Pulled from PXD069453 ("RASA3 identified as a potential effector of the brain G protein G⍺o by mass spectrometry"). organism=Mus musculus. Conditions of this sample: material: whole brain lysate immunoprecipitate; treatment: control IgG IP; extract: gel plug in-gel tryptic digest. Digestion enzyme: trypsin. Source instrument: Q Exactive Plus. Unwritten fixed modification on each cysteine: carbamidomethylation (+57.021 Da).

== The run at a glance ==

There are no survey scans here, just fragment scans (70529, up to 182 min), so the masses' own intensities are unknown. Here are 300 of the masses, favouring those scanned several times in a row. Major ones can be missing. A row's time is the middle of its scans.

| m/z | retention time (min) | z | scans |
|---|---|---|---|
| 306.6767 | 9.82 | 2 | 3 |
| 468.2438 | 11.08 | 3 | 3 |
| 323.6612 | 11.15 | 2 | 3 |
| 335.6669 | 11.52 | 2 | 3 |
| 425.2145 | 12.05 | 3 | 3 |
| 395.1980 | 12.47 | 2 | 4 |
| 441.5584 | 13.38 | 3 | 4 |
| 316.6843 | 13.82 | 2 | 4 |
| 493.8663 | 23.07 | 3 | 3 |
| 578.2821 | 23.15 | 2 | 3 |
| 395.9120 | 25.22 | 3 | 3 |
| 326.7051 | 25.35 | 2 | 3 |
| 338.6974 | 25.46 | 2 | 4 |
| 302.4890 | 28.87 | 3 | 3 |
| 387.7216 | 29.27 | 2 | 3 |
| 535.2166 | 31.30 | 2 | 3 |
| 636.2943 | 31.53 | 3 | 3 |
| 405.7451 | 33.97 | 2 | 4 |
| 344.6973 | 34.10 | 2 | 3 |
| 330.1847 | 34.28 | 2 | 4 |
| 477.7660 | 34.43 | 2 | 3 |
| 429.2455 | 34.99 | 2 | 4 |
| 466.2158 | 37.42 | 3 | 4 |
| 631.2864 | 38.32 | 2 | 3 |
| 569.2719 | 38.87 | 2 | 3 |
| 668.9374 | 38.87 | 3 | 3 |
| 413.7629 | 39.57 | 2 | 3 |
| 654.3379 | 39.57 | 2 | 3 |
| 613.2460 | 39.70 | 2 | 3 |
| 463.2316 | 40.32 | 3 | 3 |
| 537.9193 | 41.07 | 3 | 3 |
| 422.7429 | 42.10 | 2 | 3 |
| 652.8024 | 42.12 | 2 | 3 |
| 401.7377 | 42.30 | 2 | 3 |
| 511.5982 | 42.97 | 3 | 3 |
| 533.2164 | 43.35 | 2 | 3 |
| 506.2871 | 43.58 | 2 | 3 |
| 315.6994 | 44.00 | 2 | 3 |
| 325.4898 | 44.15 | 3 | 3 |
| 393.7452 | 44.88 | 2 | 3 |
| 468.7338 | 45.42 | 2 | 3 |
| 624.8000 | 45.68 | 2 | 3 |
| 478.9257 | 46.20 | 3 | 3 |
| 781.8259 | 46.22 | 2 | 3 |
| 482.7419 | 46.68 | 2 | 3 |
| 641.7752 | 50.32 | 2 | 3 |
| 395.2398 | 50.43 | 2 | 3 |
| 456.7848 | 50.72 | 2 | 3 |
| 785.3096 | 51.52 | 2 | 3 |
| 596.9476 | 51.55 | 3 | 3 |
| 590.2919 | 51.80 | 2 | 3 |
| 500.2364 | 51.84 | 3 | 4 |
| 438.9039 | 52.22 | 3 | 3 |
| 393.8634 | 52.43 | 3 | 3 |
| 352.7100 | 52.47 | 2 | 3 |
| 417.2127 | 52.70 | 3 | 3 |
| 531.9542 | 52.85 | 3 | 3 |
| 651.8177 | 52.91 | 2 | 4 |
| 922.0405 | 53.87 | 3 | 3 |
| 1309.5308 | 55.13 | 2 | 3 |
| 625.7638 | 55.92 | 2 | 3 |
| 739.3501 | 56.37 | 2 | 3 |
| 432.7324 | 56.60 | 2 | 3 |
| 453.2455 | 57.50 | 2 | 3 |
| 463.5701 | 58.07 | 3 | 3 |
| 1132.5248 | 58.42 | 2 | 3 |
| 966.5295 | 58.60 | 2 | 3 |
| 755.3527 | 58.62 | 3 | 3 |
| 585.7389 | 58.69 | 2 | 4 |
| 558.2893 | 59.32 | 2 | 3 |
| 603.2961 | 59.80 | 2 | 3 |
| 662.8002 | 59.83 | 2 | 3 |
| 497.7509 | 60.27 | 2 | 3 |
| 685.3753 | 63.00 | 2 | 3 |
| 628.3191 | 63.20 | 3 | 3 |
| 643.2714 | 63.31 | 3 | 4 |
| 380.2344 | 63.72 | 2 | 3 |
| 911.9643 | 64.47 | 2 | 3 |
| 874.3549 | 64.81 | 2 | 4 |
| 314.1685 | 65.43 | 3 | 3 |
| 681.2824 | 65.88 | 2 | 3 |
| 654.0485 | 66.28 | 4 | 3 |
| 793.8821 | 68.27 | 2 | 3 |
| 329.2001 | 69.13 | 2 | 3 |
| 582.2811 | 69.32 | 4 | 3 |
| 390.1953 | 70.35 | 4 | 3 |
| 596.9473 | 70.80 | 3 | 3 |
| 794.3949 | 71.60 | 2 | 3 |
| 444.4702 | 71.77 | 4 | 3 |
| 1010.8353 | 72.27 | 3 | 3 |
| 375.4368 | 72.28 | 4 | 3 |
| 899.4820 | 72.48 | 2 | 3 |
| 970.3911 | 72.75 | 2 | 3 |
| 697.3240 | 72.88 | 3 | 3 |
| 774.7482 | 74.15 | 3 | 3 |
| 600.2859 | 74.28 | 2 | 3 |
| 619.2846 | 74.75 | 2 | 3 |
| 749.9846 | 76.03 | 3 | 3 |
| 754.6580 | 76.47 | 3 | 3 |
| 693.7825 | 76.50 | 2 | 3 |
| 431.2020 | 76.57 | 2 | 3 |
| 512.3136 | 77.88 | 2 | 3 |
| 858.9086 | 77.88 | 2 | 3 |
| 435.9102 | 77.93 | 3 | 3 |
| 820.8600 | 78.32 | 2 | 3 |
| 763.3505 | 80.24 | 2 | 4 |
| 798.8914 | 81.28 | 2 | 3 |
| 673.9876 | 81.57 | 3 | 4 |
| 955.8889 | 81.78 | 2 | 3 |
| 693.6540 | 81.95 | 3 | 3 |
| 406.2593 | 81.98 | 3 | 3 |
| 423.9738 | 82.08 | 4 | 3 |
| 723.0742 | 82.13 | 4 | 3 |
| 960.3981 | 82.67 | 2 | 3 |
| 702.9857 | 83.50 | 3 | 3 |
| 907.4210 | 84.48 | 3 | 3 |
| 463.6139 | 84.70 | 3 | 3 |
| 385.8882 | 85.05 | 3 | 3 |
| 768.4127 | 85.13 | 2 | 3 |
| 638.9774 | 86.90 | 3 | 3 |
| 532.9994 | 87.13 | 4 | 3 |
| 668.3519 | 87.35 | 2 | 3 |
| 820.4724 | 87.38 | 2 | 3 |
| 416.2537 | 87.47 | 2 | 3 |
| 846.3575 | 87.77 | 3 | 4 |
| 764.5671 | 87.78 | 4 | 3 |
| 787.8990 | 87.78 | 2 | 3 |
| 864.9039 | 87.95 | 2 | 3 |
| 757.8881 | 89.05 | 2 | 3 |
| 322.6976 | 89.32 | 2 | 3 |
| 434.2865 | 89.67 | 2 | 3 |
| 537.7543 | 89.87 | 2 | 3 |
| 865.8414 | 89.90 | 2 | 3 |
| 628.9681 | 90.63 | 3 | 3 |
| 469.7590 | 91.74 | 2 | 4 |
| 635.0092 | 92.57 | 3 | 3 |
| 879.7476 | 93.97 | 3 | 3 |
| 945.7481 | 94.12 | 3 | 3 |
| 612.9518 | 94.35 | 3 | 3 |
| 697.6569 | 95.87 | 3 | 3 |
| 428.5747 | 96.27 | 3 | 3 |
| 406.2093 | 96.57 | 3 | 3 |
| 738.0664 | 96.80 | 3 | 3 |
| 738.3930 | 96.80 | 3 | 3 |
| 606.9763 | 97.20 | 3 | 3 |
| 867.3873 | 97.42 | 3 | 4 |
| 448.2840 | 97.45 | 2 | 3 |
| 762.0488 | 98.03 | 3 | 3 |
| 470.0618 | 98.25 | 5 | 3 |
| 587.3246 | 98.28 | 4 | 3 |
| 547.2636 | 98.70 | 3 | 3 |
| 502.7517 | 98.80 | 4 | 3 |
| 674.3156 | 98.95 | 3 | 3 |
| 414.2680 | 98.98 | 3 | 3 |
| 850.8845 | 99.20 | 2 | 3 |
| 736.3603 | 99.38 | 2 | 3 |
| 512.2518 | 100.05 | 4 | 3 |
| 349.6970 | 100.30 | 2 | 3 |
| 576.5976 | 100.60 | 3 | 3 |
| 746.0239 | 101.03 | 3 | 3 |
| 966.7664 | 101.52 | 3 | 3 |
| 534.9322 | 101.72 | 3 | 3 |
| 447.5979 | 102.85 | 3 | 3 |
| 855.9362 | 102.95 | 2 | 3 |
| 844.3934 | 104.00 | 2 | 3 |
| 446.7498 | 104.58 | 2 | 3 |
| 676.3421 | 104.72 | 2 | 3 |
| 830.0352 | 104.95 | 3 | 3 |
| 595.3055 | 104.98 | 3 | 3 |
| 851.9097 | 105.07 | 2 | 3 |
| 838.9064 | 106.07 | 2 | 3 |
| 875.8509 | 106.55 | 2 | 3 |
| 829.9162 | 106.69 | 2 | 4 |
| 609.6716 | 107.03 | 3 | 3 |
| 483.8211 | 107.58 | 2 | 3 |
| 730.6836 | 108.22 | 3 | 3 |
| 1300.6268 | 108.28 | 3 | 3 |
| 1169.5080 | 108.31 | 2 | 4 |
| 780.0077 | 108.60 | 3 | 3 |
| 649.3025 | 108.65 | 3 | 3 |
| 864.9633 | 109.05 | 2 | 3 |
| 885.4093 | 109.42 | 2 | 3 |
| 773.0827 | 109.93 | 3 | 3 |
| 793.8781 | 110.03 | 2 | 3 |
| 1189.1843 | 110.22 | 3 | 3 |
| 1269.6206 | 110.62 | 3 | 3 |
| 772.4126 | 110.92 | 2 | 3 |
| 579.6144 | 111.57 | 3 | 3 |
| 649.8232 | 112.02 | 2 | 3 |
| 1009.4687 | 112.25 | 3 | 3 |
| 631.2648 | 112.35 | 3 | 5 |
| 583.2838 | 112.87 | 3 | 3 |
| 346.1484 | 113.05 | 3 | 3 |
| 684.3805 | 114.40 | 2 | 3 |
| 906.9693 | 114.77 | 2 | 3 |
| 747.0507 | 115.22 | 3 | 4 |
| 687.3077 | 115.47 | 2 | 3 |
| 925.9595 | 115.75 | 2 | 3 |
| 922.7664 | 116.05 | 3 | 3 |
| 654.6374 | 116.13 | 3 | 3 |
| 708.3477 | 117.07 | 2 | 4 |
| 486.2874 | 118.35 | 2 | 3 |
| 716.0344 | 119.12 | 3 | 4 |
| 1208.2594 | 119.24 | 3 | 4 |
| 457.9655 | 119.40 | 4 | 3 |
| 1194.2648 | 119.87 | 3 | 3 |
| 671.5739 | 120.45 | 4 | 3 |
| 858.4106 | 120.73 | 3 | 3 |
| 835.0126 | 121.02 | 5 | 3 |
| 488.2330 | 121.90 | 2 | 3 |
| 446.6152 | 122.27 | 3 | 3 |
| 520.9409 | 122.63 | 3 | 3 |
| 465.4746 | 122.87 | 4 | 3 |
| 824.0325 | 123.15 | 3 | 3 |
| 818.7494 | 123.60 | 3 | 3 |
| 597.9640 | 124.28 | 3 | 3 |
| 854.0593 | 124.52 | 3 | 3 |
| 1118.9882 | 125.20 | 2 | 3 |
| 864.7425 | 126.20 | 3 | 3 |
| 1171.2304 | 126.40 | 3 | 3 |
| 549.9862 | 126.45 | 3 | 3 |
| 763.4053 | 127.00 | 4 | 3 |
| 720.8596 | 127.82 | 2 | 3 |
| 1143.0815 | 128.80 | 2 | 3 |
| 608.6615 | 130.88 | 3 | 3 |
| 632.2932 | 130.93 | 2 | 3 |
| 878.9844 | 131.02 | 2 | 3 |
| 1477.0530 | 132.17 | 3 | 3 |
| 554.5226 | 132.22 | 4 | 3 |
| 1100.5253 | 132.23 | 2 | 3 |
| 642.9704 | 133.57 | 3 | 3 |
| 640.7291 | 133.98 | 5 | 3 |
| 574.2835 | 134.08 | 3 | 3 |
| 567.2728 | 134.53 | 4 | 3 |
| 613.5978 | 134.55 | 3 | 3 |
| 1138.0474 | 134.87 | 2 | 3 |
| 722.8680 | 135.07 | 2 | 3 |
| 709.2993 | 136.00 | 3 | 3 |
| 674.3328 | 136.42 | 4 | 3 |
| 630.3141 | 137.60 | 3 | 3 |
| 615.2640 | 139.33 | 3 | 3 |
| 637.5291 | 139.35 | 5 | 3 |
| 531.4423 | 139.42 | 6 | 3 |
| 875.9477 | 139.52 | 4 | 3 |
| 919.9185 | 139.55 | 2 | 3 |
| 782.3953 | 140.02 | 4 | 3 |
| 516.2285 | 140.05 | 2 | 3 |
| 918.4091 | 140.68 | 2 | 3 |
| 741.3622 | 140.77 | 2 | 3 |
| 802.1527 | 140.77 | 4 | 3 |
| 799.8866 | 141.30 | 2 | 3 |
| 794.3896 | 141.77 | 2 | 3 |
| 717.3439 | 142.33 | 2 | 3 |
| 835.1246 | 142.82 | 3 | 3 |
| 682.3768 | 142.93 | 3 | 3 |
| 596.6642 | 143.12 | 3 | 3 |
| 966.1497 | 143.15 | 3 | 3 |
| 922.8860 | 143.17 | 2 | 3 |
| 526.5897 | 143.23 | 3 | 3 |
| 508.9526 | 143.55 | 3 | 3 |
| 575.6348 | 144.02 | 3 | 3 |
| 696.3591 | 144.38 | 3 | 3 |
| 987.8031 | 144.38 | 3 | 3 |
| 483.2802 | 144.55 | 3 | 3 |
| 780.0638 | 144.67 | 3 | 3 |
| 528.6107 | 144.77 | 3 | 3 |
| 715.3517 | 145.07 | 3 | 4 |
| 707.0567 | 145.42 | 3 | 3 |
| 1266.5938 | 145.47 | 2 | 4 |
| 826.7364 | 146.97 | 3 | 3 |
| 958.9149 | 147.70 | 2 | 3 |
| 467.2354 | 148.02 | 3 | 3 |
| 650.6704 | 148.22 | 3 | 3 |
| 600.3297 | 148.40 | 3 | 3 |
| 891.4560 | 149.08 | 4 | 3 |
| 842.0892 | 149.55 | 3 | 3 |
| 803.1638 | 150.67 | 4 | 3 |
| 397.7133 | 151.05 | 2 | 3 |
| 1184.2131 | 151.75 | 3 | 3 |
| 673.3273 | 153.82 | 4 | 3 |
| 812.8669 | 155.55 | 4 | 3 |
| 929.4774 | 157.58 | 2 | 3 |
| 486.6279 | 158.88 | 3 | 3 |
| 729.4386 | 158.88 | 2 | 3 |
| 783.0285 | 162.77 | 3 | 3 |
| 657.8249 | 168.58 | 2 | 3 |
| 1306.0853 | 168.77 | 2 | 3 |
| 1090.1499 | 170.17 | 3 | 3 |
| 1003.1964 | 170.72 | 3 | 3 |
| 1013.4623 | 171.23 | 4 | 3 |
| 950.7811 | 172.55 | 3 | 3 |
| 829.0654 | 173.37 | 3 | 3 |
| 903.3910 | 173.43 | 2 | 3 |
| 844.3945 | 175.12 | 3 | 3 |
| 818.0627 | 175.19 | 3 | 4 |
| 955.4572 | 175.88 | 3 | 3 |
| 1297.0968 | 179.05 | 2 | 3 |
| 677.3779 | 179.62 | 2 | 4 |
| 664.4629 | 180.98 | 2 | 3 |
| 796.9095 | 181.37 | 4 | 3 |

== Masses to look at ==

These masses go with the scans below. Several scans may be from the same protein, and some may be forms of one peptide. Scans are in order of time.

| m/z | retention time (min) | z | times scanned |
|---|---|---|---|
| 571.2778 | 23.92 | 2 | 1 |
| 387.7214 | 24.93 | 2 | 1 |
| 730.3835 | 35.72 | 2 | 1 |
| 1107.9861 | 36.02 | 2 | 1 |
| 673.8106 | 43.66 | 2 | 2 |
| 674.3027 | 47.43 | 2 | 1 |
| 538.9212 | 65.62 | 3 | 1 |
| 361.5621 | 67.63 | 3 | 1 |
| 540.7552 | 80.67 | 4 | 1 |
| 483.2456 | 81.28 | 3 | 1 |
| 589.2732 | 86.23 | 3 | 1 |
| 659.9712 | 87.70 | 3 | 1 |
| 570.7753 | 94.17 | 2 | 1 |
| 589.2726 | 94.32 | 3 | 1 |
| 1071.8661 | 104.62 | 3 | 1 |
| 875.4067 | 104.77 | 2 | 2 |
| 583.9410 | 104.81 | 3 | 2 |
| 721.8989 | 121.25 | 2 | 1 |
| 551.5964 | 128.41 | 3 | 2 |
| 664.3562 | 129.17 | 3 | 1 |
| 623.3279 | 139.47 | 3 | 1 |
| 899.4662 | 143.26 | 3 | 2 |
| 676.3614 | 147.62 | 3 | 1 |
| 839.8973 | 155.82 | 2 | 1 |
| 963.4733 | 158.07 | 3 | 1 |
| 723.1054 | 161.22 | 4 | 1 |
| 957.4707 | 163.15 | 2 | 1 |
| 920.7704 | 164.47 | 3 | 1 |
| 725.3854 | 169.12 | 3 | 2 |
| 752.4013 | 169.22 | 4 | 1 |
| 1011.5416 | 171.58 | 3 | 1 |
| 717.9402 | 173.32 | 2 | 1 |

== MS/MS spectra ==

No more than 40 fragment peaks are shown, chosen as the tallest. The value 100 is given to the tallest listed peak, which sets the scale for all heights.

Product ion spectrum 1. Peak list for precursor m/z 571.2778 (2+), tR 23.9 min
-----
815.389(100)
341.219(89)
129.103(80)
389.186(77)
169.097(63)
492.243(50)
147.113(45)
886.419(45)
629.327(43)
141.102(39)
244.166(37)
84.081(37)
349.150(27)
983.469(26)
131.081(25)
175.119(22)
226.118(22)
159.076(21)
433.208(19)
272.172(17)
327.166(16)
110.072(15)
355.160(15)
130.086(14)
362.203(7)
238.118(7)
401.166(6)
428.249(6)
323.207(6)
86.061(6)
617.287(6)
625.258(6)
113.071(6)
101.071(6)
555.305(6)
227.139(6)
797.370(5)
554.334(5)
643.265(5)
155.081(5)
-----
Proposed peptide: GTPAGEGSGSPPK - 99%
Ion assignments: 147.113 [y1] | 244.166 [y2] | 341.219 [y3] | 428.249 [y4] | 629.327 [y7] | 815.389 [y9] | 886.419 [y10] | 492.243 [y11 2+] | 159.076 [b2] | 327.166 [b4] | 129.103 [y1-H2O] | 130.086 [y1-NH3] | 227.139 [y2-NH3] | 323.207 [y3-H2O] | 238.118 [b3-H2O] | 131.081 [a2] | 141.102 [PA-CO internal] | 169.097 [PA internal] | 226.118 [PAG internal] | 355.160 [PAGE internal] | 84.081 [imm K-NH3]

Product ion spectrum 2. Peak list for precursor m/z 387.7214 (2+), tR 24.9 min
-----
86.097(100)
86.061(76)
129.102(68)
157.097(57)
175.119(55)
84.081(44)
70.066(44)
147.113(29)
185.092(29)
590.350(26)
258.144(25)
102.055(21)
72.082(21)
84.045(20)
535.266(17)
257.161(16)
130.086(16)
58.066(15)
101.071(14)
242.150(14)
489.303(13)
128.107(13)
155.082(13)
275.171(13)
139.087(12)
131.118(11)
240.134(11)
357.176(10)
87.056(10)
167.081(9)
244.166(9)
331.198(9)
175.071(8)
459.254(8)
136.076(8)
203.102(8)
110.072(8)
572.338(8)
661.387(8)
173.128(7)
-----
Proposed peptide: unassigned

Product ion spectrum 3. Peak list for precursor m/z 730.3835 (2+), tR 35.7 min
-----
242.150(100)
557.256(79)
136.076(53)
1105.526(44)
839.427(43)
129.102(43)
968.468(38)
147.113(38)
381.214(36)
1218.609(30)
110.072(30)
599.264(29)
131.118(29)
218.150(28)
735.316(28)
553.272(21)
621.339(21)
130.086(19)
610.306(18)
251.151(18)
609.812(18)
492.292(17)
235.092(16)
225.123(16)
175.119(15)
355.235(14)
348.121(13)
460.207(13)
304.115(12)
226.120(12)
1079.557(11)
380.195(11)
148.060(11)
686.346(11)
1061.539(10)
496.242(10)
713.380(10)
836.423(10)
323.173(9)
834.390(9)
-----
Proposed peptide: IAGLYNDSEPPRK - 40% or none of these - 60%
Ion assignments: 147.113 [y1] | 713.380 [y6] | 1105.526 [y9] | 553.272 [y9 2+] | 1218.609 [y10] | 609.812 [y10 2+] | 242.150 [b3] | 355.235 [b4] | 834.390 [b8] | 129.102 [y1-H2O] | 130.086 [y1-NH3] | 136.076 [imm Y]

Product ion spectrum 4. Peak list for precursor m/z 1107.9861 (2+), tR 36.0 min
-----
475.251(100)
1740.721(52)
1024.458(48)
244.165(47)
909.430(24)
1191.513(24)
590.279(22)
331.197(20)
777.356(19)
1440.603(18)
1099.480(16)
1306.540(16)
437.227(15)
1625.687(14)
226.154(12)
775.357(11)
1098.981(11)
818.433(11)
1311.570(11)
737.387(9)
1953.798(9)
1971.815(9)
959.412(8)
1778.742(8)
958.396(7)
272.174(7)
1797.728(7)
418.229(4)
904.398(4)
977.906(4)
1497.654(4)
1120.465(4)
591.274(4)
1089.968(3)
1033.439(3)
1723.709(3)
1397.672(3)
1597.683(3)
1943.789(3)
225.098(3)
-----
Proposed peptide: WLHSGRGDDASEEGQN(deam)GSSPK - 99%
Ion assignments: 244.165 [y2] | 331.197 [y3] | 418.229 [y4] | 475.251 [y5] | 590.279 [y6] | 775.357 [y8] | 904.398 [y9] | 1033.439 [y10] | 1120.465 [y11] | 1191.513 [y12] | 1306.540 [y13] | 1778.742 [y18] | 958.396 [y19 2+] | 437.227 [b3] | 737.387 [b6] | 909.430 [b8] | 1024.458 [b9] | 1311.570 [b12] | 1440.603 [b13] | 1625.687 [b15] | 1740.721 [b16] | 1797.728 [b17] | 1971.815 [b19] | 226.154 [y2-H2O] | 1723.709 [b16-NH3] | 1953.798 [b19-H2O] | 272.174 [a2] | 1098.981 [precursor-H2O 2+] | 1099.480 [precursor-NH3 2+] | 225.098 [HS internal]

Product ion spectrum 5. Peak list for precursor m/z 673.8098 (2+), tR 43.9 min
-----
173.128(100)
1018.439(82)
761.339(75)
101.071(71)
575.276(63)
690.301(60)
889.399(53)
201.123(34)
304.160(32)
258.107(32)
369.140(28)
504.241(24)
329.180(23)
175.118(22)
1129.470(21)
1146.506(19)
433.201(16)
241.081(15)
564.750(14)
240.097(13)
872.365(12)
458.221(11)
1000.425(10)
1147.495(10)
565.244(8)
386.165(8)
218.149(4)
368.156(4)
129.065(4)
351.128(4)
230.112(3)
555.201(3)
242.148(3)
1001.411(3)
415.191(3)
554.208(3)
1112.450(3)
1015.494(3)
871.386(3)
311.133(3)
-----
Proposed peptide: SLQEQADAAEER - 99%
Ion assignments: 175.118 [y1] | 304.160 [y2] | 433.201 [y3] | 504.241 [y4] | 575.276 [y5] | 690.301 [y6] | 761.339 [y7] | 889.399 [y8] | 1018.439 [y9] | 1146.506 [y10] | 201.123 [b2] | 329.180 [b3] | 458.221 [b4] | 415.191 [y3-H2O] | 871.386 [y8-H2O] | 872.365 [y8-NH3] | 1000.425 [y9-H2O] | 1001.411 [y9-NH3] | 1129.470 [y10-NH3] | 564.750 [y10-H2O 2+] | 565.244 [y10-NH3 2+] | 173.128 [a2] | 230.112 [QE-CO internal] | 240.097 [QE-H2O internal] | 242.148 [LQ internal] | 258.107 [QE internal] | 368.156 [QEQ-H2O internal] | 386.165 [QEQ internal] | 101.071 [imm Q]

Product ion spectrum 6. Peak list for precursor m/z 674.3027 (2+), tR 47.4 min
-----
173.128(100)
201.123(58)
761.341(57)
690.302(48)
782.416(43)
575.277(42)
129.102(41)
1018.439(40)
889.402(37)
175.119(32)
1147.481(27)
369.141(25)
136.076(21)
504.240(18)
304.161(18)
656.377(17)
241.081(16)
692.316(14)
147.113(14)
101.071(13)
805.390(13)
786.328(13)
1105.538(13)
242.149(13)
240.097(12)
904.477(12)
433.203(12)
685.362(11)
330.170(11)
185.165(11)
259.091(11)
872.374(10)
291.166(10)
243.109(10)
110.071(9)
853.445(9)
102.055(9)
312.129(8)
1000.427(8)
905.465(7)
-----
Against scan 5, this peptide measures about 0.99 Da heavier. Recurring here: scan 5's y2, y3, y4, y5, y6, y7, y8 and y9. Shifted by that mass: that scan's y10 to 1147.481.
Proposed peptide: SLQ(deam)EQADAAEER - 99%
Ion assignments: 175.119 [y1] | 304.161 [y2] | 433.203 [y3] | 504.240 [y4] | 575.277 [y5] | 690.302 [y6] | 761.341 [y7] | 889.402 [y8] | 1018.439 [y9] | 1147.481 [y10] | 201.123 [b2] | 872.374 [y8-NH3] | 1000.427 [y9-H2O] | 173.128 [a2] | 241.081 [Q(deam)E-H2O internal] | 259.091 [Q(deam)E internal] | 101.071 [imm Q] | 102.055 [imm E]

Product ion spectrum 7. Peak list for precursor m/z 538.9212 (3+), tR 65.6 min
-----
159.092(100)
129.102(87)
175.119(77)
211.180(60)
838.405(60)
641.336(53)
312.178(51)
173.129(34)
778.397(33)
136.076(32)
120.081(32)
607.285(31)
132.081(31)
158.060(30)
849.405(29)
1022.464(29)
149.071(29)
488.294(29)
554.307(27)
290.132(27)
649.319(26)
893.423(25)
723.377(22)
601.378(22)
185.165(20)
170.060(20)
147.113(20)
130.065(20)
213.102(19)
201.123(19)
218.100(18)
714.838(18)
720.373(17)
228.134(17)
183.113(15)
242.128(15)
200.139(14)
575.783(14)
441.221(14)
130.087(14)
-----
Proposed peptide: WMFKEDHSLEHR - 99%
Ion assignments: 175.119 [y1] | 312.178 [y2] | 441.221 [y3] | 554.307 [y4] | 641.336 [y5] | 778.397 [y6] | 893.423 [y7] | 1022.464 [y8] | 575.783 [y9 2+] | 649.319 [y10 2+] | 714.838 [y11 2+] | 290.132 [a2] | 173.129 [SL-CO internal] | 183.113 [SL-H2O internal] | 201.123 [SL internal] | 120.081 [imm F] | 159.092 [imm W]

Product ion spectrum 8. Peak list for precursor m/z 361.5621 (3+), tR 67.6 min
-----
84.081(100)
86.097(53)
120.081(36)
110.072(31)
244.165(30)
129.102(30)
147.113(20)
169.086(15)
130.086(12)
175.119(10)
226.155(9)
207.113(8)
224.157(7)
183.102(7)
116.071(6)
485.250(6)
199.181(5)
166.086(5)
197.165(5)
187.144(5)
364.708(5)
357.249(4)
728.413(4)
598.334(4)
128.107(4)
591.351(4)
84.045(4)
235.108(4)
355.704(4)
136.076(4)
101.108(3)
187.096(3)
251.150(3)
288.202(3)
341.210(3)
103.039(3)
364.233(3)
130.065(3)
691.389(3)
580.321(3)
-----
Proposed peptide: KLLHSFLPK - 99%
Ion assignments: 147.113 [y1] | 244.165 [y2] | 357.249 [y3] | 591.351 [y5] | 728.413 [y6] | 364.708 [y6 2+] | 129.102 [y1-H2O] | 130.086 [y1-NH3] | 226.155 [y2-H2O] | 355.704 [y6-H2O 2+] | 101.108 [a1] | 207.113 [SF-CO internal] | 235.108 [SF internal] | 251.150 [LH internal] | 364.233 [LLH internal] | 485.250 [LHSF internal] | 84.081 [imm K-NH3] | 86.097 [imm L/I] | 110.072 [imm H] | 120.081 [imm F]

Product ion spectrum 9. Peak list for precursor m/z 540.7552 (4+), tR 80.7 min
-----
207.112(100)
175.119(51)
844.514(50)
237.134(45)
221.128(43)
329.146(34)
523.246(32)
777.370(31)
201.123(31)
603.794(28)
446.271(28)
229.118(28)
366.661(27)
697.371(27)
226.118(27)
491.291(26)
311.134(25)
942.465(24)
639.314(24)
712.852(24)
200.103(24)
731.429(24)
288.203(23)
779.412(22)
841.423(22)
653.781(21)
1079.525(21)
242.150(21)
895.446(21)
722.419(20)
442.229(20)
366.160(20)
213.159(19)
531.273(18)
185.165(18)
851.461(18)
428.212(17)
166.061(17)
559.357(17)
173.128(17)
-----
Proposed peptide: SFDEKEFASGQTFEERPR - 90%
Ion assignments: 175.119 [y1] | 603.794 [y10 2+] | 639.314 [y11 2+] | 712.852 [y12 2+] | 777.370 [y13 2+] | 841.423 [y14 2+] | 207.112 [a2]

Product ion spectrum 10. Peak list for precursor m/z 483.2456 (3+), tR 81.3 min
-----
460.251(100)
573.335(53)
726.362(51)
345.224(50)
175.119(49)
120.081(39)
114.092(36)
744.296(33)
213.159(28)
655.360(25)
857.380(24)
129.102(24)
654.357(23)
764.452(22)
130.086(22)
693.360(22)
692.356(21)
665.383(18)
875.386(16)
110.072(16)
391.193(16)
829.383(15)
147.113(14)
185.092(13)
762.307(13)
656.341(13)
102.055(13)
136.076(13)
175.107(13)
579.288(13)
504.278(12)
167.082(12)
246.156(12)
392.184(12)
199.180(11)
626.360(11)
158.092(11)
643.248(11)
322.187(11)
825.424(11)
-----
Proposed peptide: EMDRETLIDVAR - 99%
Ion assignments: 175.119 [y1] | 246.156 [y2] | 345.224 [y3] | 460.251 [y4] | 573.335 [y5] | 762.307 [b6] | 875.386 [b7] | 158.092 [y1-NH3] | 643.248 [b5-H2O] | 744.296 [b6-H2O] | 857.380 [b7-H2O] | 102.055 [a1]

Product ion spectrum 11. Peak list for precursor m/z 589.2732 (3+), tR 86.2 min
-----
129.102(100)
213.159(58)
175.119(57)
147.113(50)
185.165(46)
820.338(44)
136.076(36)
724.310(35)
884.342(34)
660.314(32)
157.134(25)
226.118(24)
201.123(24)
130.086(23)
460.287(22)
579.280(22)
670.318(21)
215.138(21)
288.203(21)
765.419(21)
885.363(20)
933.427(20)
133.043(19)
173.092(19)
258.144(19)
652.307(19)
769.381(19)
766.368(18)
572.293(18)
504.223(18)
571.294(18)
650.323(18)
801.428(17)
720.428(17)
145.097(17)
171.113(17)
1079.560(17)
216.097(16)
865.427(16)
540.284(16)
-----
Proposed peptide: TAGPQSQVLCGVM(ox)MDR - 55% or TAGPQSQVLCGVMM(ox)DR - 30%
Ion assignments for the leading candidate: 175.119 [y1] | 724.310 [y6] | 884.342 [y7] | 173.092 [b2] | 670.318 [b7] | 769.381 [b8] | 504.223 [y4-CH4SO] | 660.314 [y6-CH4SO] | 820.338 [y7-CH4SO] | 933.427 [y8-CH4SO] | 652.307 [b7-H2O] | 145.097 [a2] | 226.118 [AGP internal] | 133.043 [imm C(cam)]

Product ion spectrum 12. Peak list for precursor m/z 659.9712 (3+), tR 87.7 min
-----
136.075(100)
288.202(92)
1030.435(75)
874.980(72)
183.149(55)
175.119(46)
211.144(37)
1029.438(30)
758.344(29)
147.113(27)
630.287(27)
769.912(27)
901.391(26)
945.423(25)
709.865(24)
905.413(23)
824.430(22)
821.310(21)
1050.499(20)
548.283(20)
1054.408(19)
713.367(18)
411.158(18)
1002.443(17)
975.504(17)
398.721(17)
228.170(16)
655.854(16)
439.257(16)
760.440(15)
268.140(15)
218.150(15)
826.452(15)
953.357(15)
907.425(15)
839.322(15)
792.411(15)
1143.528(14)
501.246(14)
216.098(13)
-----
Proposed peptide: NELRDSTEQFQEYYR - 90%
Ion assignments: 175.119 [y1] | 501.246 [y3] | 630.287 [y4] | 758.344 [y5] | 905.413 [y6] | 945.423 [b8] | 216.098 [a2] | 136.075 [imm Y]

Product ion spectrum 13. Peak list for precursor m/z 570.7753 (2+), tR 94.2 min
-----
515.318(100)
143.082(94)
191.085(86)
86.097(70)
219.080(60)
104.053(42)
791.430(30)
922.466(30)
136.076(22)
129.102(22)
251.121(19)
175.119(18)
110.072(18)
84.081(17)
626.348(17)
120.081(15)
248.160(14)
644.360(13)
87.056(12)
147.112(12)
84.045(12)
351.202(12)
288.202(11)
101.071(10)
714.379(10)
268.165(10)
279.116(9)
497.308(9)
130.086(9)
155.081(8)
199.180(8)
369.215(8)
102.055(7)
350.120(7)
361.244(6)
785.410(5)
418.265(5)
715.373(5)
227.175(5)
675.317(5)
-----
Proposed peptide: SMMFEPGLTK - 99%
Ion assignments: 147.112 [y1] | 248.160 [y2] | 361.244 [y3] | 418.265 [y4] | 515.318 [y5] | 644.360 [y6] | 791.430 [y7] | 922.466 [y8] | 219.080 [b2] | 350.120 [b3] | 129.102 [y1-H2O] | 130.086 [y1-NH3] | 497.308 [y5-H2O] | 626.348 [y6-H2O] | 191.085 [a2] | 155.081 [PG internal] | 251.121 [MF-CO internal] | 268.165 [PGL internal] | 279.116 [MF internal] | 369.215 [PGLT internal] | 84.045 [imm E-H2O] | 84.081 [imm K-NH3] | 86.097 [imm L/I] | 102.055 [imm E] | 104.053 [imm M] | 120.081 [imm F]

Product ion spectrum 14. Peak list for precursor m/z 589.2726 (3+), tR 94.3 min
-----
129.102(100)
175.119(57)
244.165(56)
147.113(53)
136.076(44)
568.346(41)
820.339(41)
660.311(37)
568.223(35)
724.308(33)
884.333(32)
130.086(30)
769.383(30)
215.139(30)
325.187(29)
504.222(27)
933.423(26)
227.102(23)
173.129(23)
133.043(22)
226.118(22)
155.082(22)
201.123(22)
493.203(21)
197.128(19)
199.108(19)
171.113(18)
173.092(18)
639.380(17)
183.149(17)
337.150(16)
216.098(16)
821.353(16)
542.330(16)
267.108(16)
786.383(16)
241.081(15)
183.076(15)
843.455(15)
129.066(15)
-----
Proposed peptide: TAGPQSQVLCGVMM(ox)DR - 45% or TAGPQSQVLCGVM(ox)MDR - 45%
Ion assignments for the leading candidate: 175.119 [y1] | 568.223 [y4] | 724.308 [y6] | 884.333 [y7] | 173.092 [b2] | 769.383 [b8] | 504.222 [y4-CH4SO] | 660.311 [y6-CH4SO] | 820.339 [y7-CH4SO] | 933.423 [y8-CH4SO] | 155.082 [b2-H2O] | 226.118 [AGP internal] | 133.043 [imm C(cam)]

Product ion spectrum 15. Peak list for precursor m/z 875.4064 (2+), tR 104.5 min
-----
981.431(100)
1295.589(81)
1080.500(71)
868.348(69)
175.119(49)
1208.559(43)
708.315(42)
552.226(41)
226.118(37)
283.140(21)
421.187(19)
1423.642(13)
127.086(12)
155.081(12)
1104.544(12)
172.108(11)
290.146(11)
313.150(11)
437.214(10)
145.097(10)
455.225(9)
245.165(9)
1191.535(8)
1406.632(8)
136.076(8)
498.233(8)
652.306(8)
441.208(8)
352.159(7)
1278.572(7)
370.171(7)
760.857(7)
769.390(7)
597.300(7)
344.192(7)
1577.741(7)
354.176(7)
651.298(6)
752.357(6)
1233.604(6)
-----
Proposed peptide: TAGPQSQVLCGVMMDR - 99%
Ion assignments: 175.119 [y1] | 290.146 [y2] | 421.187 [y3] | 552.226 [y4] | 651.298 [y5] | 708.315 [y6] | 868.348 [y7] | 981.431 [y8] | 1080.500 [y9] | 1208.559 [y10] | 1295.589 [y11] | 1423.642 [y12] | 760.857 [y13 2+] | 455.225 [b5] | 769.390 [b8] | 1191.535 [y10-NH3] | 1278.572 [y11-NH3] | 1406.632 [y12-NH3] | 155.081 [b2-H2O] | 437.214 [b5-H2O] | 652.306 [b7-H2O] | 752.357 [b8-NH3] | 145.097 [a2] | 226.118 [PQ internal] | 283.140 [GPQ internal] | 313.150 [PQS internal] | 354.176 [AGPQ internal] | 370.171 [GPQS internal] | 441.208 [PQSQ internal]

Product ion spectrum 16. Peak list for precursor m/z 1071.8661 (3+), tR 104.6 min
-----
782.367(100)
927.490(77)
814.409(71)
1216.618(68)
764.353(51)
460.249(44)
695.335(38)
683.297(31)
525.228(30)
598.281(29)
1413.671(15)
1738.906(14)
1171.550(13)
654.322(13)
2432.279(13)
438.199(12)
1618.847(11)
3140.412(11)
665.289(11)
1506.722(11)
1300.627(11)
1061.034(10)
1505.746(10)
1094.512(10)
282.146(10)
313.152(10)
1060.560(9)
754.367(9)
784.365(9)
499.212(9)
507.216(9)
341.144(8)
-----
Proposed peptide: SPPDQSAVPNTPPSTPVKLEEDLPQEPTSR - 90%
Ion assignments: 460.249 [y4] | 814.409 [y7] | 927.490 [y8] | 1171.550 [y10] | 1300.627 [y11] | 1413.671 [y12] | 1060.560 [y19 2+] | 2432.279 [y22] | 1216.618 [y22 2+] | 282.146 [b3] | 525.228 [b5] | 683.297 [b7] | 782.367 [b8] | 1094.512 [b11] | 1506.722 [y28-NH3 2+] | 507.216 [b5-H2O] | 665.289 [b7-H2O] | 764.353 [b8-H2O] | 313.152 [PNT internal] | 341.144 [PDQ internal] | 438.199 [PPDQ internal] | 499.212 [PDQSA internal] | 598.281 [PDQSAV internal]

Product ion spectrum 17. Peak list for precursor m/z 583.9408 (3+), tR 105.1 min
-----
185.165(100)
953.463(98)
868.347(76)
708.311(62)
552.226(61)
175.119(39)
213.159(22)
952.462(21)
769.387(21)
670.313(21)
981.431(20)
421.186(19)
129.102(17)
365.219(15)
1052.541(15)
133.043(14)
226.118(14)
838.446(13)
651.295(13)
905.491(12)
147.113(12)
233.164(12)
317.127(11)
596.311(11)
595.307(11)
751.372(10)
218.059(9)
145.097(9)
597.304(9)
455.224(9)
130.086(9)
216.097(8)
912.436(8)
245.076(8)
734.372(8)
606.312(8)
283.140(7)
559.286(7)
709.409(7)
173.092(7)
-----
The same neutral mass as scan 15, at another charge. The peaks in common include that scan's b8, y1, y3, y4, y5, y6, y7 and y8.
Proposed peptide: TAGPQSQVLCGVMMDR - 99%
Ion assignments: 175.119 [y1] | 421.186 [y3] | 552.226 [y4] | 651.295 [y5] | 708.311 [y6] | 868.347 [y7] | 981.431 [y8] | 173.092 [b2] | 455.224 [b5] | 670.313 [b7] | 769.387 [b8] | 751.372 [b8-H2O] | 145.097 [a2] | 185.165 [VL-CO internal] | 213.159 [VL internal] | 216.097 [QS internal] | 218.059 [CG internal] | 226.118 [PQ internal] | 283.140 [GPQ internal] | 317.127 [CGV internal] | 133.043 [imm C(cam)]

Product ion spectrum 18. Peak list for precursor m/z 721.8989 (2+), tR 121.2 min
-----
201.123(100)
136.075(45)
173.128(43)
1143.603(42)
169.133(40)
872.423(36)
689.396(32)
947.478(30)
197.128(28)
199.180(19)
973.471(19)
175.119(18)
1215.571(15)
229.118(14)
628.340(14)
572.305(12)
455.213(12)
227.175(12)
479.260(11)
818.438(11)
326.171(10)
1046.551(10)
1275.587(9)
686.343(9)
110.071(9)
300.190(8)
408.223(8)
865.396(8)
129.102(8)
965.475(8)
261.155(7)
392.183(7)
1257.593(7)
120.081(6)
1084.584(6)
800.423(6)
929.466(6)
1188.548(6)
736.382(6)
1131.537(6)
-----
Proposed peptide: SLVPVEEPIAFGGK - 99%
Ion assignments: 261.155 [y3] | 408.223 [y4] | 479.260 [y5] | 689.396 [y7] | 818.438 [y8] | 947.478 [y9] | 1046.551 [y10] | 1143.603 [y11] | 572.305 [y11 2+] | 201.123 [b2] | 300.190 [b3] | 129.102 [y1-H2O] | 800.423 [y8-H2O] | 929.466 [y9-H2O] | 736.382 [b7-H2O] | 173.128 [a2] | 169.133 [VP-CO internal] | 197.128 [VP internal] | 229.118 [VE internal] | 326.171 [PVE internal] | 455.213 [PVEE internal] | 120.081 [imm F]

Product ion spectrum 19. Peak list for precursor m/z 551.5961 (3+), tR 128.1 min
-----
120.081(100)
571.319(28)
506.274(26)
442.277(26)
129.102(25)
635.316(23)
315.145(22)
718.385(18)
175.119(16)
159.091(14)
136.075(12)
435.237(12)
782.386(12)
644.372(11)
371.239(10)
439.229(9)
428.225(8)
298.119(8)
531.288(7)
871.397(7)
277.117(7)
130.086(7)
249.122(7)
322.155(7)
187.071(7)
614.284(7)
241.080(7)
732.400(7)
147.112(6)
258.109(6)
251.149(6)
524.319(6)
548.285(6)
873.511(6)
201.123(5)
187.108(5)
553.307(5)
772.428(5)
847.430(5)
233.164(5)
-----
Proposed peptide: WQIGEQEFEALM(ox)R - 99%
Ion assignments: 175.119 [y1] | 322.155 [y2] | 435.237 [y3] | 506.274 [y4] | 635.316 [y5] | 782.386 [y6] | 315.145 [b2] | 428.225 [b3] | 871.397 [b7] | 371.239 [y3-CH4SO] | 442.277 [y4-CH4SO] | 571.319 [y5-CH4SO] | 718.385 [y6-CH4SO] | 847.430 [y7-CH4SO] | 298.119 [b2-NH3] | 187.071 [GE internal] | 249.122 [EF-CO internal] | 258.109 [EQ internal] | 277.117 [EF internal] | 120.081 [imm F] | 159.091 [imm W]

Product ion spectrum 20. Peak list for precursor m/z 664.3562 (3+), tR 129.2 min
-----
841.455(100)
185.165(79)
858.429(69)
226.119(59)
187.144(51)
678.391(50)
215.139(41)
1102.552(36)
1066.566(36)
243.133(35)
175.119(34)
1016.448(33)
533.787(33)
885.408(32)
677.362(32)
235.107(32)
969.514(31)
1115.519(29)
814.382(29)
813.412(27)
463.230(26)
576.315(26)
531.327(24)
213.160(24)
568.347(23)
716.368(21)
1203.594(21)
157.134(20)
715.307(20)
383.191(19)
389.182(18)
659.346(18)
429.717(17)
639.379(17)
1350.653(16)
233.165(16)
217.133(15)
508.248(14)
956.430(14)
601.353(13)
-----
Proposed peptide: IVPVEHLTPFPCGIFHK - 90%
Ion assignments: 601.353 [y5] | 858.429 [y7] | 429.717 [y7 2+] | 1102.552 [y9] | 1203.594 [y10] | 213.160 [b2] | 185.165 [a2] | 463.230 [PVEH internal] | 576.315 [PVEHL internal] | 677.362 [PVEHLT internal]

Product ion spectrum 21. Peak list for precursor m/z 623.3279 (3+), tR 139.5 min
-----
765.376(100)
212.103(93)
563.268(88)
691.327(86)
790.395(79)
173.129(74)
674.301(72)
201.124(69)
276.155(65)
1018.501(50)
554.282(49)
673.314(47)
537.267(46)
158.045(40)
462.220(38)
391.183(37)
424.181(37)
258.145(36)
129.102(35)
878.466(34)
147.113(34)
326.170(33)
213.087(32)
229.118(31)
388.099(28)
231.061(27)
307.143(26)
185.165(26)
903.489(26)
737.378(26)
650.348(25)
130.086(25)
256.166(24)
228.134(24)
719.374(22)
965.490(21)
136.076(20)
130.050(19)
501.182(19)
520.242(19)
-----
Proposed peptide: VTPNPDLLDLVQTADEK - 99%
Ion assignments: 147.113 [y1] | 276.155 [y2] | 391.183 [y3] | 462.220 [y4] | 563.268 [y5] | 691.327 [y6] | 790.395 [y7] | 1018.501 [y9] | 201.124 [b2] | 737.378 [b7] | 965.490 [b9] | 129.102 [y1-H2O] | 130.086 [y1-NH3] | 258.145 [y2-H2O] | 673.314 [y6-H2O] | 674.301 [y6-NH3] | 719.374 [b7-H2O] | 173.129 [a2] | 212.103 [PN internal] | 213.087 [PD internal] | 228.134 [VQ internal] | 229.118 [DL internal] | 326.170 [PDL internal] | 424.181 [PNPD internal] | 537.267 [PNPDL internal] | 554.282 [PDLLD internal] | 650.348 [PNPDLL internal]

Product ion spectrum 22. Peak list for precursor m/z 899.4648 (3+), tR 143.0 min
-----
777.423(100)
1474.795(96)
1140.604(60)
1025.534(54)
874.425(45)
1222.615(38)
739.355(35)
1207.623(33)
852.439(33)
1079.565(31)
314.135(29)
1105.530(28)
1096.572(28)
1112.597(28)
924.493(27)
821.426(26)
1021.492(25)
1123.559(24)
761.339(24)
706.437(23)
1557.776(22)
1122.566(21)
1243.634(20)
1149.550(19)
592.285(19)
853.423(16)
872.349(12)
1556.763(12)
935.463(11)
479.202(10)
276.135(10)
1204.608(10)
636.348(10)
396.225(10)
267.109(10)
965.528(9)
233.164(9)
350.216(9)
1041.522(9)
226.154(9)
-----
Proposed peptide: HLVTGQNANSTVPAVQNLLFLCGSR - 90%
Ion assignments: 479.202 [y4] | 592.285 [y5] | 739.355 [y6] | 852.439 [y7] | 965.528 [y8] | 1079.565 [y9] | 1207.623 [y10] | 1474.795 [y13] | 350.216 [b3] | 636.348 [b6] | 821.426 [b8] | 935.463 [b9] | 1123.559 [b11] | 1222.615 [b12] | 1105.530 [b11-H2O] | 1204.608 [b12-H2O] | 396.225 [PAVQ internal]

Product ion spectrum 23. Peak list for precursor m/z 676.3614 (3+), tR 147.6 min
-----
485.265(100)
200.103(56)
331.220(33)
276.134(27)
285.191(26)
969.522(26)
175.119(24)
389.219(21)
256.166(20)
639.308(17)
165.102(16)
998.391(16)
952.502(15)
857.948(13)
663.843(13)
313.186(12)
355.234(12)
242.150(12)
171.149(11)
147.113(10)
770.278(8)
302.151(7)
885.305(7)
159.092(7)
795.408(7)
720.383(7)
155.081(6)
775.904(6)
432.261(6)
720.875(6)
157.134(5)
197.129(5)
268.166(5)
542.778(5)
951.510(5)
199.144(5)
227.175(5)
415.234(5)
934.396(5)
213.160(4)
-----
Proposed peptide: AGALFQLLEDPGQAVADRR - 90%
Ion assignments: 175.119 [y1] | 331.220 [y2] | 969.522 [y9] | 485.265 [y9 2+] | 542.778 [y10 2+] | 663.843 [y12 2+] | 720.383 [y13 2+] | 857.948 [y15 2+] | 200.103 [b3] | 313.186 [b4] | 951.510 [y9-H2O] | 952.502 [y9-NH3] | 775.904 [y14-NH3 2+] | 285.191 [a4] | 155.081 [PG internal] | 227.175 [LL internal] | 242.150 [QL internal] | 276.134 [FQ internal] | 355.234 [QLL internal] | 389.219 [LFQ internal]

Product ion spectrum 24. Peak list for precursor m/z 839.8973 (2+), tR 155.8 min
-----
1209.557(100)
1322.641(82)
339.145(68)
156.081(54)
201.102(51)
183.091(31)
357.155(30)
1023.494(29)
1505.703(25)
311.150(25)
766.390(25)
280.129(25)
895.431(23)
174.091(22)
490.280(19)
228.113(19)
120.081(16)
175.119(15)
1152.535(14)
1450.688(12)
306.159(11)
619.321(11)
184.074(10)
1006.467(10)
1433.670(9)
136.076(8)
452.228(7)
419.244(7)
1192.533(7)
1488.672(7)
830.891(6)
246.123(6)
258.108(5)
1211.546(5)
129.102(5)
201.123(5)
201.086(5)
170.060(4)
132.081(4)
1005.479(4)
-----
Proposed peptide: (ac)-WQIGEQEFEALMR - 85% or none of these - 15%
Ion assignments: 175.119 [y1] | 306.159 [y2] | 419.244 [y3] | 490.280 [y4] | 619.321 [y5] | 766.390 [y6] | 895.431 [y7] | 1023.494 [y8] | 1152.535 [y9] | 1209.557 [y10] | 1322.641 [y11] | 1450.688 [y12] | 357.155 [b2] | 1005.479 [y8-H2O] | 1006.467 [y8-NH3] | 1192.533 [y10-NH3] | 1433.670 [y12-NH3] | 339.145 [b2-H2O] | 452.228 [b3-H2O] | 201.102 [a1] | 830.891 [precursor-H2O 2+] | 201.086 [EA internal] | 258.108 [EQ internal] | 120.081 [imm F]

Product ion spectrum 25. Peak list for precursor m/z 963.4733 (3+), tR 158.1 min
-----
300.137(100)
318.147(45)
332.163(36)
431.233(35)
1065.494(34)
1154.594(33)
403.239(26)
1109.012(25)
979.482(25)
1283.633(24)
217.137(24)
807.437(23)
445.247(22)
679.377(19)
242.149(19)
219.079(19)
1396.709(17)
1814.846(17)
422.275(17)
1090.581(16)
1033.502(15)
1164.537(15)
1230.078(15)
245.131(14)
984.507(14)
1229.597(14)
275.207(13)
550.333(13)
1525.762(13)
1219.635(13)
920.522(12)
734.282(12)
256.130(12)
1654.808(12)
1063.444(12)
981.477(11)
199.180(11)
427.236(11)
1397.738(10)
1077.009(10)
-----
Proposed peptide: VSMILQSPAFCEELESM(ox)IQEQFKK - 90%
Ion assignments: 275.207 [y2] | 422.275 [y3] | 550.333 [y4] | 679.377 [y5] | 807.437 [y6] | 920.522 [y7] | 1154.594 [y9] | 1283.633 [y10] | 1396.709 [y11] | 1525.762 [y12] | 1654.808 [y13] | 1814.846 [y14] | 1065.494 [y17 2+] | 1109.012 [y18 2+] | 1229.597 [y20 2+] | 318.147 [b3] | 431.233 [b4] | 1219.635 [y10-CH4SO] | 1033.502 [y17-CH4SO 2+] | 1077.009 [y18-CH4SO 2+] | 1164.537 [y19-NH3 2+] | 300.137 [b3-H2O] | 403.239 [a4] | 217.137 [MI-CO internal] | 219.079 [SM internal] | 242.149 [LQ internal] | 245.131 [MI internal] | 256.130 [SPA internal] | 332.163 [SMI internal] | 445.247 [SMIL internal] | 734.282 [PAFCEE internal]

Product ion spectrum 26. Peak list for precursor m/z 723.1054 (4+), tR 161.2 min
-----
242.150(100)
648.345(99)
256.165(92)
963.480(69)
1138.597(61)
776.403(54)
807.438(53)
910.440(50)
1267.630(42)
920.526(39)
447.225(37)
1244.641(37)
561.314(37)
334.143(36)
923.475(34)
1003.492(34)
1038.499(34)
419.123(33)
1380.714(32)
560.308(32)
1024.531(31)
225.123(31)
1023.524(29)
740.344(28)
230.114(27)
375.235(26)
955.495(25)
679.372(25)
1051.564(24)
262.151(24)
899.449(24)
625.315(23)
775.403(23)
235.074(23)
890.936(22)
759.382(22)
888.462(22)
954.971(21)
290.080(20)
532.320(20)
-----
Proposed peptide: VSM(ox)ILQSPAFCEELESMIQEQFKK picked at isotope +1 - 90%
Ion assignments: 679.372 [y5] | 807.438 [y6] | 920.526 [y7] | 1051.564 [y8] | 1138.597 [y9] | 1267.630 [y10] | 1380.714 [y11] | 334.143 [b3] | 447.225 [b4] | 560.308 [b5] | 775.403 [b7] | 532.320 [y4-H2O] | 625.315 [y10-H2O 2+] | 419.123 [CEE internal] | 561.314 [b5 M+1] | 776.403 [b7 M+1]

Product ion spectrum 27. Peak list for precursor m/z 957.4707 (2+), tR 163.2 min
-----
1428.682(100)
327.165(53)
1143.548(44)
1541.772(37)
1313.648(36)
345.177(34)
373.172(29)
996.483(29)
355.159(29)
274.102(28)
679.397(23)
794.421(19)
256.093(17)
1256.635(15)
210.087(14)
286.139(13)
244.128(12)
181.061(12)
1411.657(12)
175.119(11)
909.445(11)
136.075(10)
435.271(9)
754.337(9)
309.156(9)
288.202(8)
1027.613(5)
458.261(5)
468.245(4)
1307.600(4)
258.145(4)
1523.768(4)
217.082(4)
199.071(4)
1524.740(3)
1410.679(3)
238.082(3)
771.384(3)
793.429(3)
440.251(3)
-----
Proposed peptide: ESGVIN(deam)GLFSDDMLFLR - 99%
Ion assignments: 175.119 [y1] | 288.202 [y2] | 435.271 [y3] | 679.397 [y5] | 794.421 [y6] | 909.445 [y7] | 996.483 [y8] | 1143.548 [y9] | 1256.635 [y10] | 1313.648 [y11] | 1428.682 [y12] | 1541.772 [y13] | 217.082 [b2] | 274.102 [b3] | 373.172 [b4] | 771.384 [b8] | 1410.679 [y12-H2O] | 1411.657 [y12-NH3] | 1523.768 [y13-H2O] | 1524.740 [y13-NH3] | 199.071 [b2-H2O] | 256.093 [b3-H2O] | 355.159 [b4-H2O] | 468.245 [b5-H2O] | 345.177 [a4] | 244.128 [SGV internal] | 286.139 [IN(deam)G internal]

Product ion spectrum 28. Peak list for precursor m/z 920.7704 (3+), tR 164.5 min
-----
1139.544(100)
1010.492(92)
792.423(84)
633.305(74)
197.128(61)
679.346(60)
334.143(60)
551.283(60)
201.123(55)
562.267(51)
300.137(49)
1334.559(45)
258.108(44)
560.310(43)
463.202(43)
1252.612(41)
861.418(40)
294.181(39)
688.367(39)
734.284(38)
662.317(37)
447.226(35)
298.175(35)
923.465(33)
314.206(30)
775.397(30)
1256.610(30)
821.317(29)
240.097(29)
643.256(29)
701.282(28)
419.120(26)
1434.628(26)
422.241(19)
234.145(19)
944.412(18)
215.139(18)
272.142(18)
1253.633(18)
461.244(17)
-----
Proposed peptide: VSM(ox)ILQSPAFCEELESMIQEQFK - 99%
Ion assignments: 294.181 [y2] | 422.241 [y3] | 551.283 [y4] | 679.346 [y5] | 792.423 [y6] | 923.465 [y7] | 1010.492 [y8] | 1139.544 [y9] | 1252.612 [y10] | 334.143 [b3] | 447.226 [b4] | 560.310 [b5] | 688.367 [b6] | 775.397 [b7] | 662.317 [y5-NH3] | 240.097 [QE-H2O internal] | 258.108 [QE internal] | 419.120 [CEE internal] | 461.244 [SM(ox)IL internal] | 734.284 [PAFCEE internal]

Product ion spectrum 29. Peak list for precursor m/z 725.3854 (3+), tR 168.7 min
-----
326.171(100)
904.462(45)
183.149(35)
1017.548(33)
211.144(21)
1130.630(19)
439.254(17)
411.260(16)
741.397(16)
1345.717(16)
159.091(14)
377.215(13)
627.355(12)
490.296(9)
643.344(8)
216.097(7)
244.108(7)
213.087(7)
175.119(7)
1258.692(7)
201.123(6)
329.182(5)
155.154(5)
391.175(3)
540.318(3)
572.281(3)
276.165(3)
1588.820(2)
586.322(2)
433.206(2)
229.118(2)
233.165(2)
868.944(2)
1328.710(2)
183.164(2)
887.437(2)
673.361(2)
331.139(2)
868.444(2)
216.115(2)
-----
Proposed peptide: (+26)-LADLFGWSQLIYNHITTR - 90%
Ion assignments: 175.119 [y1] | 276.165 [y2] | 377.215 [y3] | 490.296 [y4] | 627.355 [y5] | 741.397 [y6] | 904.462 [y7] | 1017.548 [y8] | 1130.630 [y9] | 1258.692 [y10] | 1345.717 [y11] | 673.361 [y11 2+] | 1588.820 [y13] | 868.444 [y14 2+] | 211.144 [b2] | 326.171 [b3] | 439.254 [b4] | 586.322 [b5] | 643.344 [b6] | 887.437 [y7-NH3] | 183.149 [a2] | 411.260 [a4] | 201.123 [DL-CO internal] | 216.097 [SQ internal] | 229.118 [DL internal] | 244.108 [GW internal] | 329.182 [SQL internal] | 331.139 [GWS internal] | 391.175 [FGW internal] | 433.206 [DLFG internal] | 159.091 [imm W] | 868.944 [y14 2+ M+1]

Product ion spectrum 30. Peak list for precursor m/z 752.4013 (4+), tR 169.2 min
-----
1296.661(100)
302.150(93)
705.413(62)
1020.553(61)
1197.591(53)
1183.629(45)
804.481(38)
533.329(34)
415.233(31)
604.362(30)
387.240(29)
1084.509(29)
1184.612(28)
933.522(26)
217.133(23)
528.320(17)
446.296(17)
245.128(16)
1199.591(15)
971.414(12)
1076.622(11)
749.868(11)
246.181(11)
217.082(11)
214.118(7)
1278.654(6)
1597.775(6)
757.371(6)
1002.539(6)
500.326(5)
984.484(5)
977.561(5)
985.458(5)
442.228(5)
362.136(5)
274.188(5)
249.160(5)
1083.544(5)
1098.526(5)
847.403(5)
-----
Proposed peptide: VNSEQEHFLIVPFGLLYSEVTASSLVK - 99%
Ion assignments: 246.181 [y2] | 446.296 [y4] | 533.329 [y5] | 604.362 [y6] | 705.413 [y7] | 804.481 [y8] | 933.522 [y9] | 1020.553 [y10] | 1183.629 [y11] | 214.118 [b2] | 971.414 [b8] | 1084.509 [b9] | 1197.591 [b10] | 1296.661 [b11] | 1597.775 [b14] | 1002.539 [y10-H2O] | 1278.654 [b11-H2O] | 217.082 [SE internal] | 217.133 [PF-CO internal] | 245.128 [PF internal] | 302.150 [PFG internal] | 415.233 [PFGL internal] | 528.320 [PFGLL internal]

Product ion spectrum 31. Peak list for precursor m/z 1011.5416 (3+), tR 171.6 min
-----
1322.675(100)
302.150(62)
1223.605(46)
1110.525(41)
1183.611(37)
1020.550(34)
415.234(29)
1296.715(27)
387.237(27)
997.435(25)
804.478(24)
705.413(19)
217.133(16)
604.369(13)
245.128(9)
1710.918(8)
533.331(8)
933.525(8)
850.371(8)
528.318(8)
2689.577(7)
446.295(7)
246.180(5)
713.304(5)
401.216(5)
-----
Against scan 30, this peptide measures about 26.03 Da heavier. Shared peaks include that scan's y4, y5, y6, y7, y8, y9, y10 and y11. Shifted by that mass: that scan's b8 to 997.435, b9 to 1110.525, b10 to 1223.605, b11 to 1322.675.
Proposed peptide: (+26)-VNSEQEHFLIVPFGLLYSEVTASSLVK - 85% or none of these - 15%
Ion assignments: 246.180 [y2] | 446.295 [y4] | 533.331 [y5] | 604.369 [y6] | 705.413 [y7] | 804.478 [y8] | 933.525 [y9] | 1020.550 [y10] | 1183.611 [y11] | 1296.715 [y12] | 1710.918 [y16] | 713.304 [b6] | 850.371 [b7] | 997.435 [b8] | 1110.525 [b9] | 1223.605 [b10] | 1322.675 [b11] | 217.133 [PF-CO internal] | 245.128 [PF internal] | 302.150 [PFG internal] | 401.216 [VPFG internal] | 415.234 [PFGL internal] | 528.318 [PFGLL internal]

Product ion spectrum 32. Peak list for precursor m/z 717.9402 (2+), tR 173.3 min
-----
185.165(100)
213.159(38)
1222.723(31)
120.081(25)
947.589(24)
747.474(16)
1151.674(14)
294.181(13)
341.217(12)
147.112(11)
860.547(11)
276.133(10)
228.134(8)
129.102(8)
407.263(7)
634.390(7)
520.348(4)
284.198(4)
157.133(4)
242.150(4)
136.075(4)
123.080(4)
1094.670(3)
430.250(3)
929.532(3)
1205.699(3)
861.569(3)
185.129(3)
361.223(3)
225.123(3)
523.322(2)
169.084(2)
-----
Proposed peptide: VIAGFSLLNLLFK - 99%
Ion assignments: 147.112 [y1] | 294.181 [y2] | 407.263 [y3] | 520.348 [y4] | 634.390 [y5] | 747.474 [y6] | 947.589 [y8] | 1094.670 [y9] | 1151.674 [y10] | 1222.723 [y11] | 213.159 [b2] | 284.198 [b3] | 341.217 [b4] | 129.102 [y1-H2O] | 1205.699 [y11-NH3] | 185.165 [a2] | 157.133 [IA-CO internal] | 185.129 [IA internal] | 228.134 [LN internal] | 242.150 [IAG internal] | 276.133 [AGF internal] | 120.081 [imm F]

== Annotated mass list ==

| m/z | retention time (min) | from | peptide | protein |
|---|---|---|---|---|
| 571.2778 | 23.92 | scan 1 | GTPAGEGSGSPPK | Add1 |
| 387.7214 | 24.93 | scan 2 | unlabelled | - |
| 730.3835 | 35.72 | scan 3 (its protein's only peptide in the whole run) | IAGLYNDSEPPRK (only a guess) | Sgf29, if the peptide is right (rests on one peptide) |
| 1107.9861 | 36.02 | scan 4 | WLHSGRGDDASEEGQN(deam)GSSPK | Add1 |
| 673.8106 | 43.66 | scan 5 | SLQEQADAAEER | Tpm1 |
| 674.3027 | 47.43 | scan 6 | SLQ(deam)EQADAAEER | Tpm1 |
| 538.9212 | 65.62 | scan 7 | WMFKEDHSLEHR | Gabarapl2 |
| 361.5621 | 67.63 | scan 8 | KLLHSFLPK | Acot9 (or a close relative) |
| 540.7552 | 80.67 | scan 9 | SFDEKEFASGQTFEERPR | Lzts1 |
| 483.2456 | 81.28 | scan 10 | EMDRETLIDVAR | Cct6a |
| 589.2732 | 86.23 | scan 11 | TAGPQSQVLCGVM(ox)MDR (site uncertain) | Add1 |
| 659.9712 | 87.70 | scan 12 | NELRDSTEQFQEYYR | Wdr47 |
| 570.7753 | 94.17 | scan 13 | SMMFEPGLTK | Dapk1 |
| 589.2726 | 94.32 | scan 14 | TAGPQSQVLCGVMM(ox)DR (site uncertain) | Add1 |
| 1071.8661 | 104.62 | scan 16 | SPPDQSAVPNTPPSTPVKLEEDLPQEPTSR | Add1 |
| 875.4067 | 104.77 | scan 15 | TAGPQSQVLCGVMMDR | Add1 |
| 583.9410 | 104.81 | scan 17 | TAGPQSQVLCGVMMDR | Add1 |
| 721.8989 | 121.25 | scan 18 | SLVPVEEPIAFGGK | Dapk1 |
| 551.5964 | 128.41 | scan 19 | WQIGEQEFEALM(ox)R | Add1 |
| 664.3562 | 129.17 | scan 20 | IVPVEHLTPFPCGIFHK | Dapk1 |
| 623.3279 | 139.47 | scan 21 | VTPNPDLLDLVQTADEK | Synpo |
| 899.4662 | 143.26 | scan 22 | HLVTGQNANSTVPAVQNLLFLCGSR | Gatd1 |
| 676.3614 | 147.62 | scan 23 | AGALFQLLEDPGQAVADRR | Tpgs1 |
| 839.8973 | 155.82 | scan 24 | (ac)-WQIGEQEFEALMR | Add1 |
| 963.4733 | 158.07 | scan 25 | VSMILQSPAFCEELESM(ox)IQEQFKK | Add1 |
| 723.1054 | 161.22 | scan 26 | VSM(ox)ILQSPAFCEELESMIQEQFKK picked at isotope +1 | Add1 |
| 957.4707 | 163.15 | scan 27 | ESGVIN(deam)GLFSDDMLFLR | Wdr47 |
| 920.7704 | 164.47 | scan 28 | VSM(ox)ILQSPAFCEELESMIQEQFK | Add1 |
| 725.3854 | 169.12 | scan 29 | (+26)-LADLFGWSQLIYNHITTR | Add1 |
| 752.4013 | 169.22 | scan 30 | VNSEQEHFLIVPFGLLYSEVTASSLVK | Add1 |
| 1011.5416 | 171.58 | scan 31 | (+26)-VNSEQEHFLIVPFGLLYSEVTASSLVK | Add1 |
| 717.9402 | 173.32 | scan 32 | VIAGFSLLNLLFK | Vat1l |

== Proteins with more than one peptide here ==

- Scans 1, 4, 11, 14, 15, 16, 17, 19, 24, 25, 26, 28, 29, 30 and 31: 9 peptides of Alpha-adducin (Add1, Q9QYC0). These scans cover residues 58-81, 155-199, 357-382, 447-467, 516-531 and 600-629 of its 735 residues.
- Scans 12 and 27: 2 peptides of WD repeat-containing protein 47 (Wdr47, Q8CGF6). These scans cover residues 37-53 and 418-432 of its 920 residues.
- Scans 13, 18 and 20: 3 peptides of Death-associated protein kinase 1 (Dapk1, Q80YE7). These scans cover residues 762-771, 862-875 and 1131-1147 of its 1442 residues.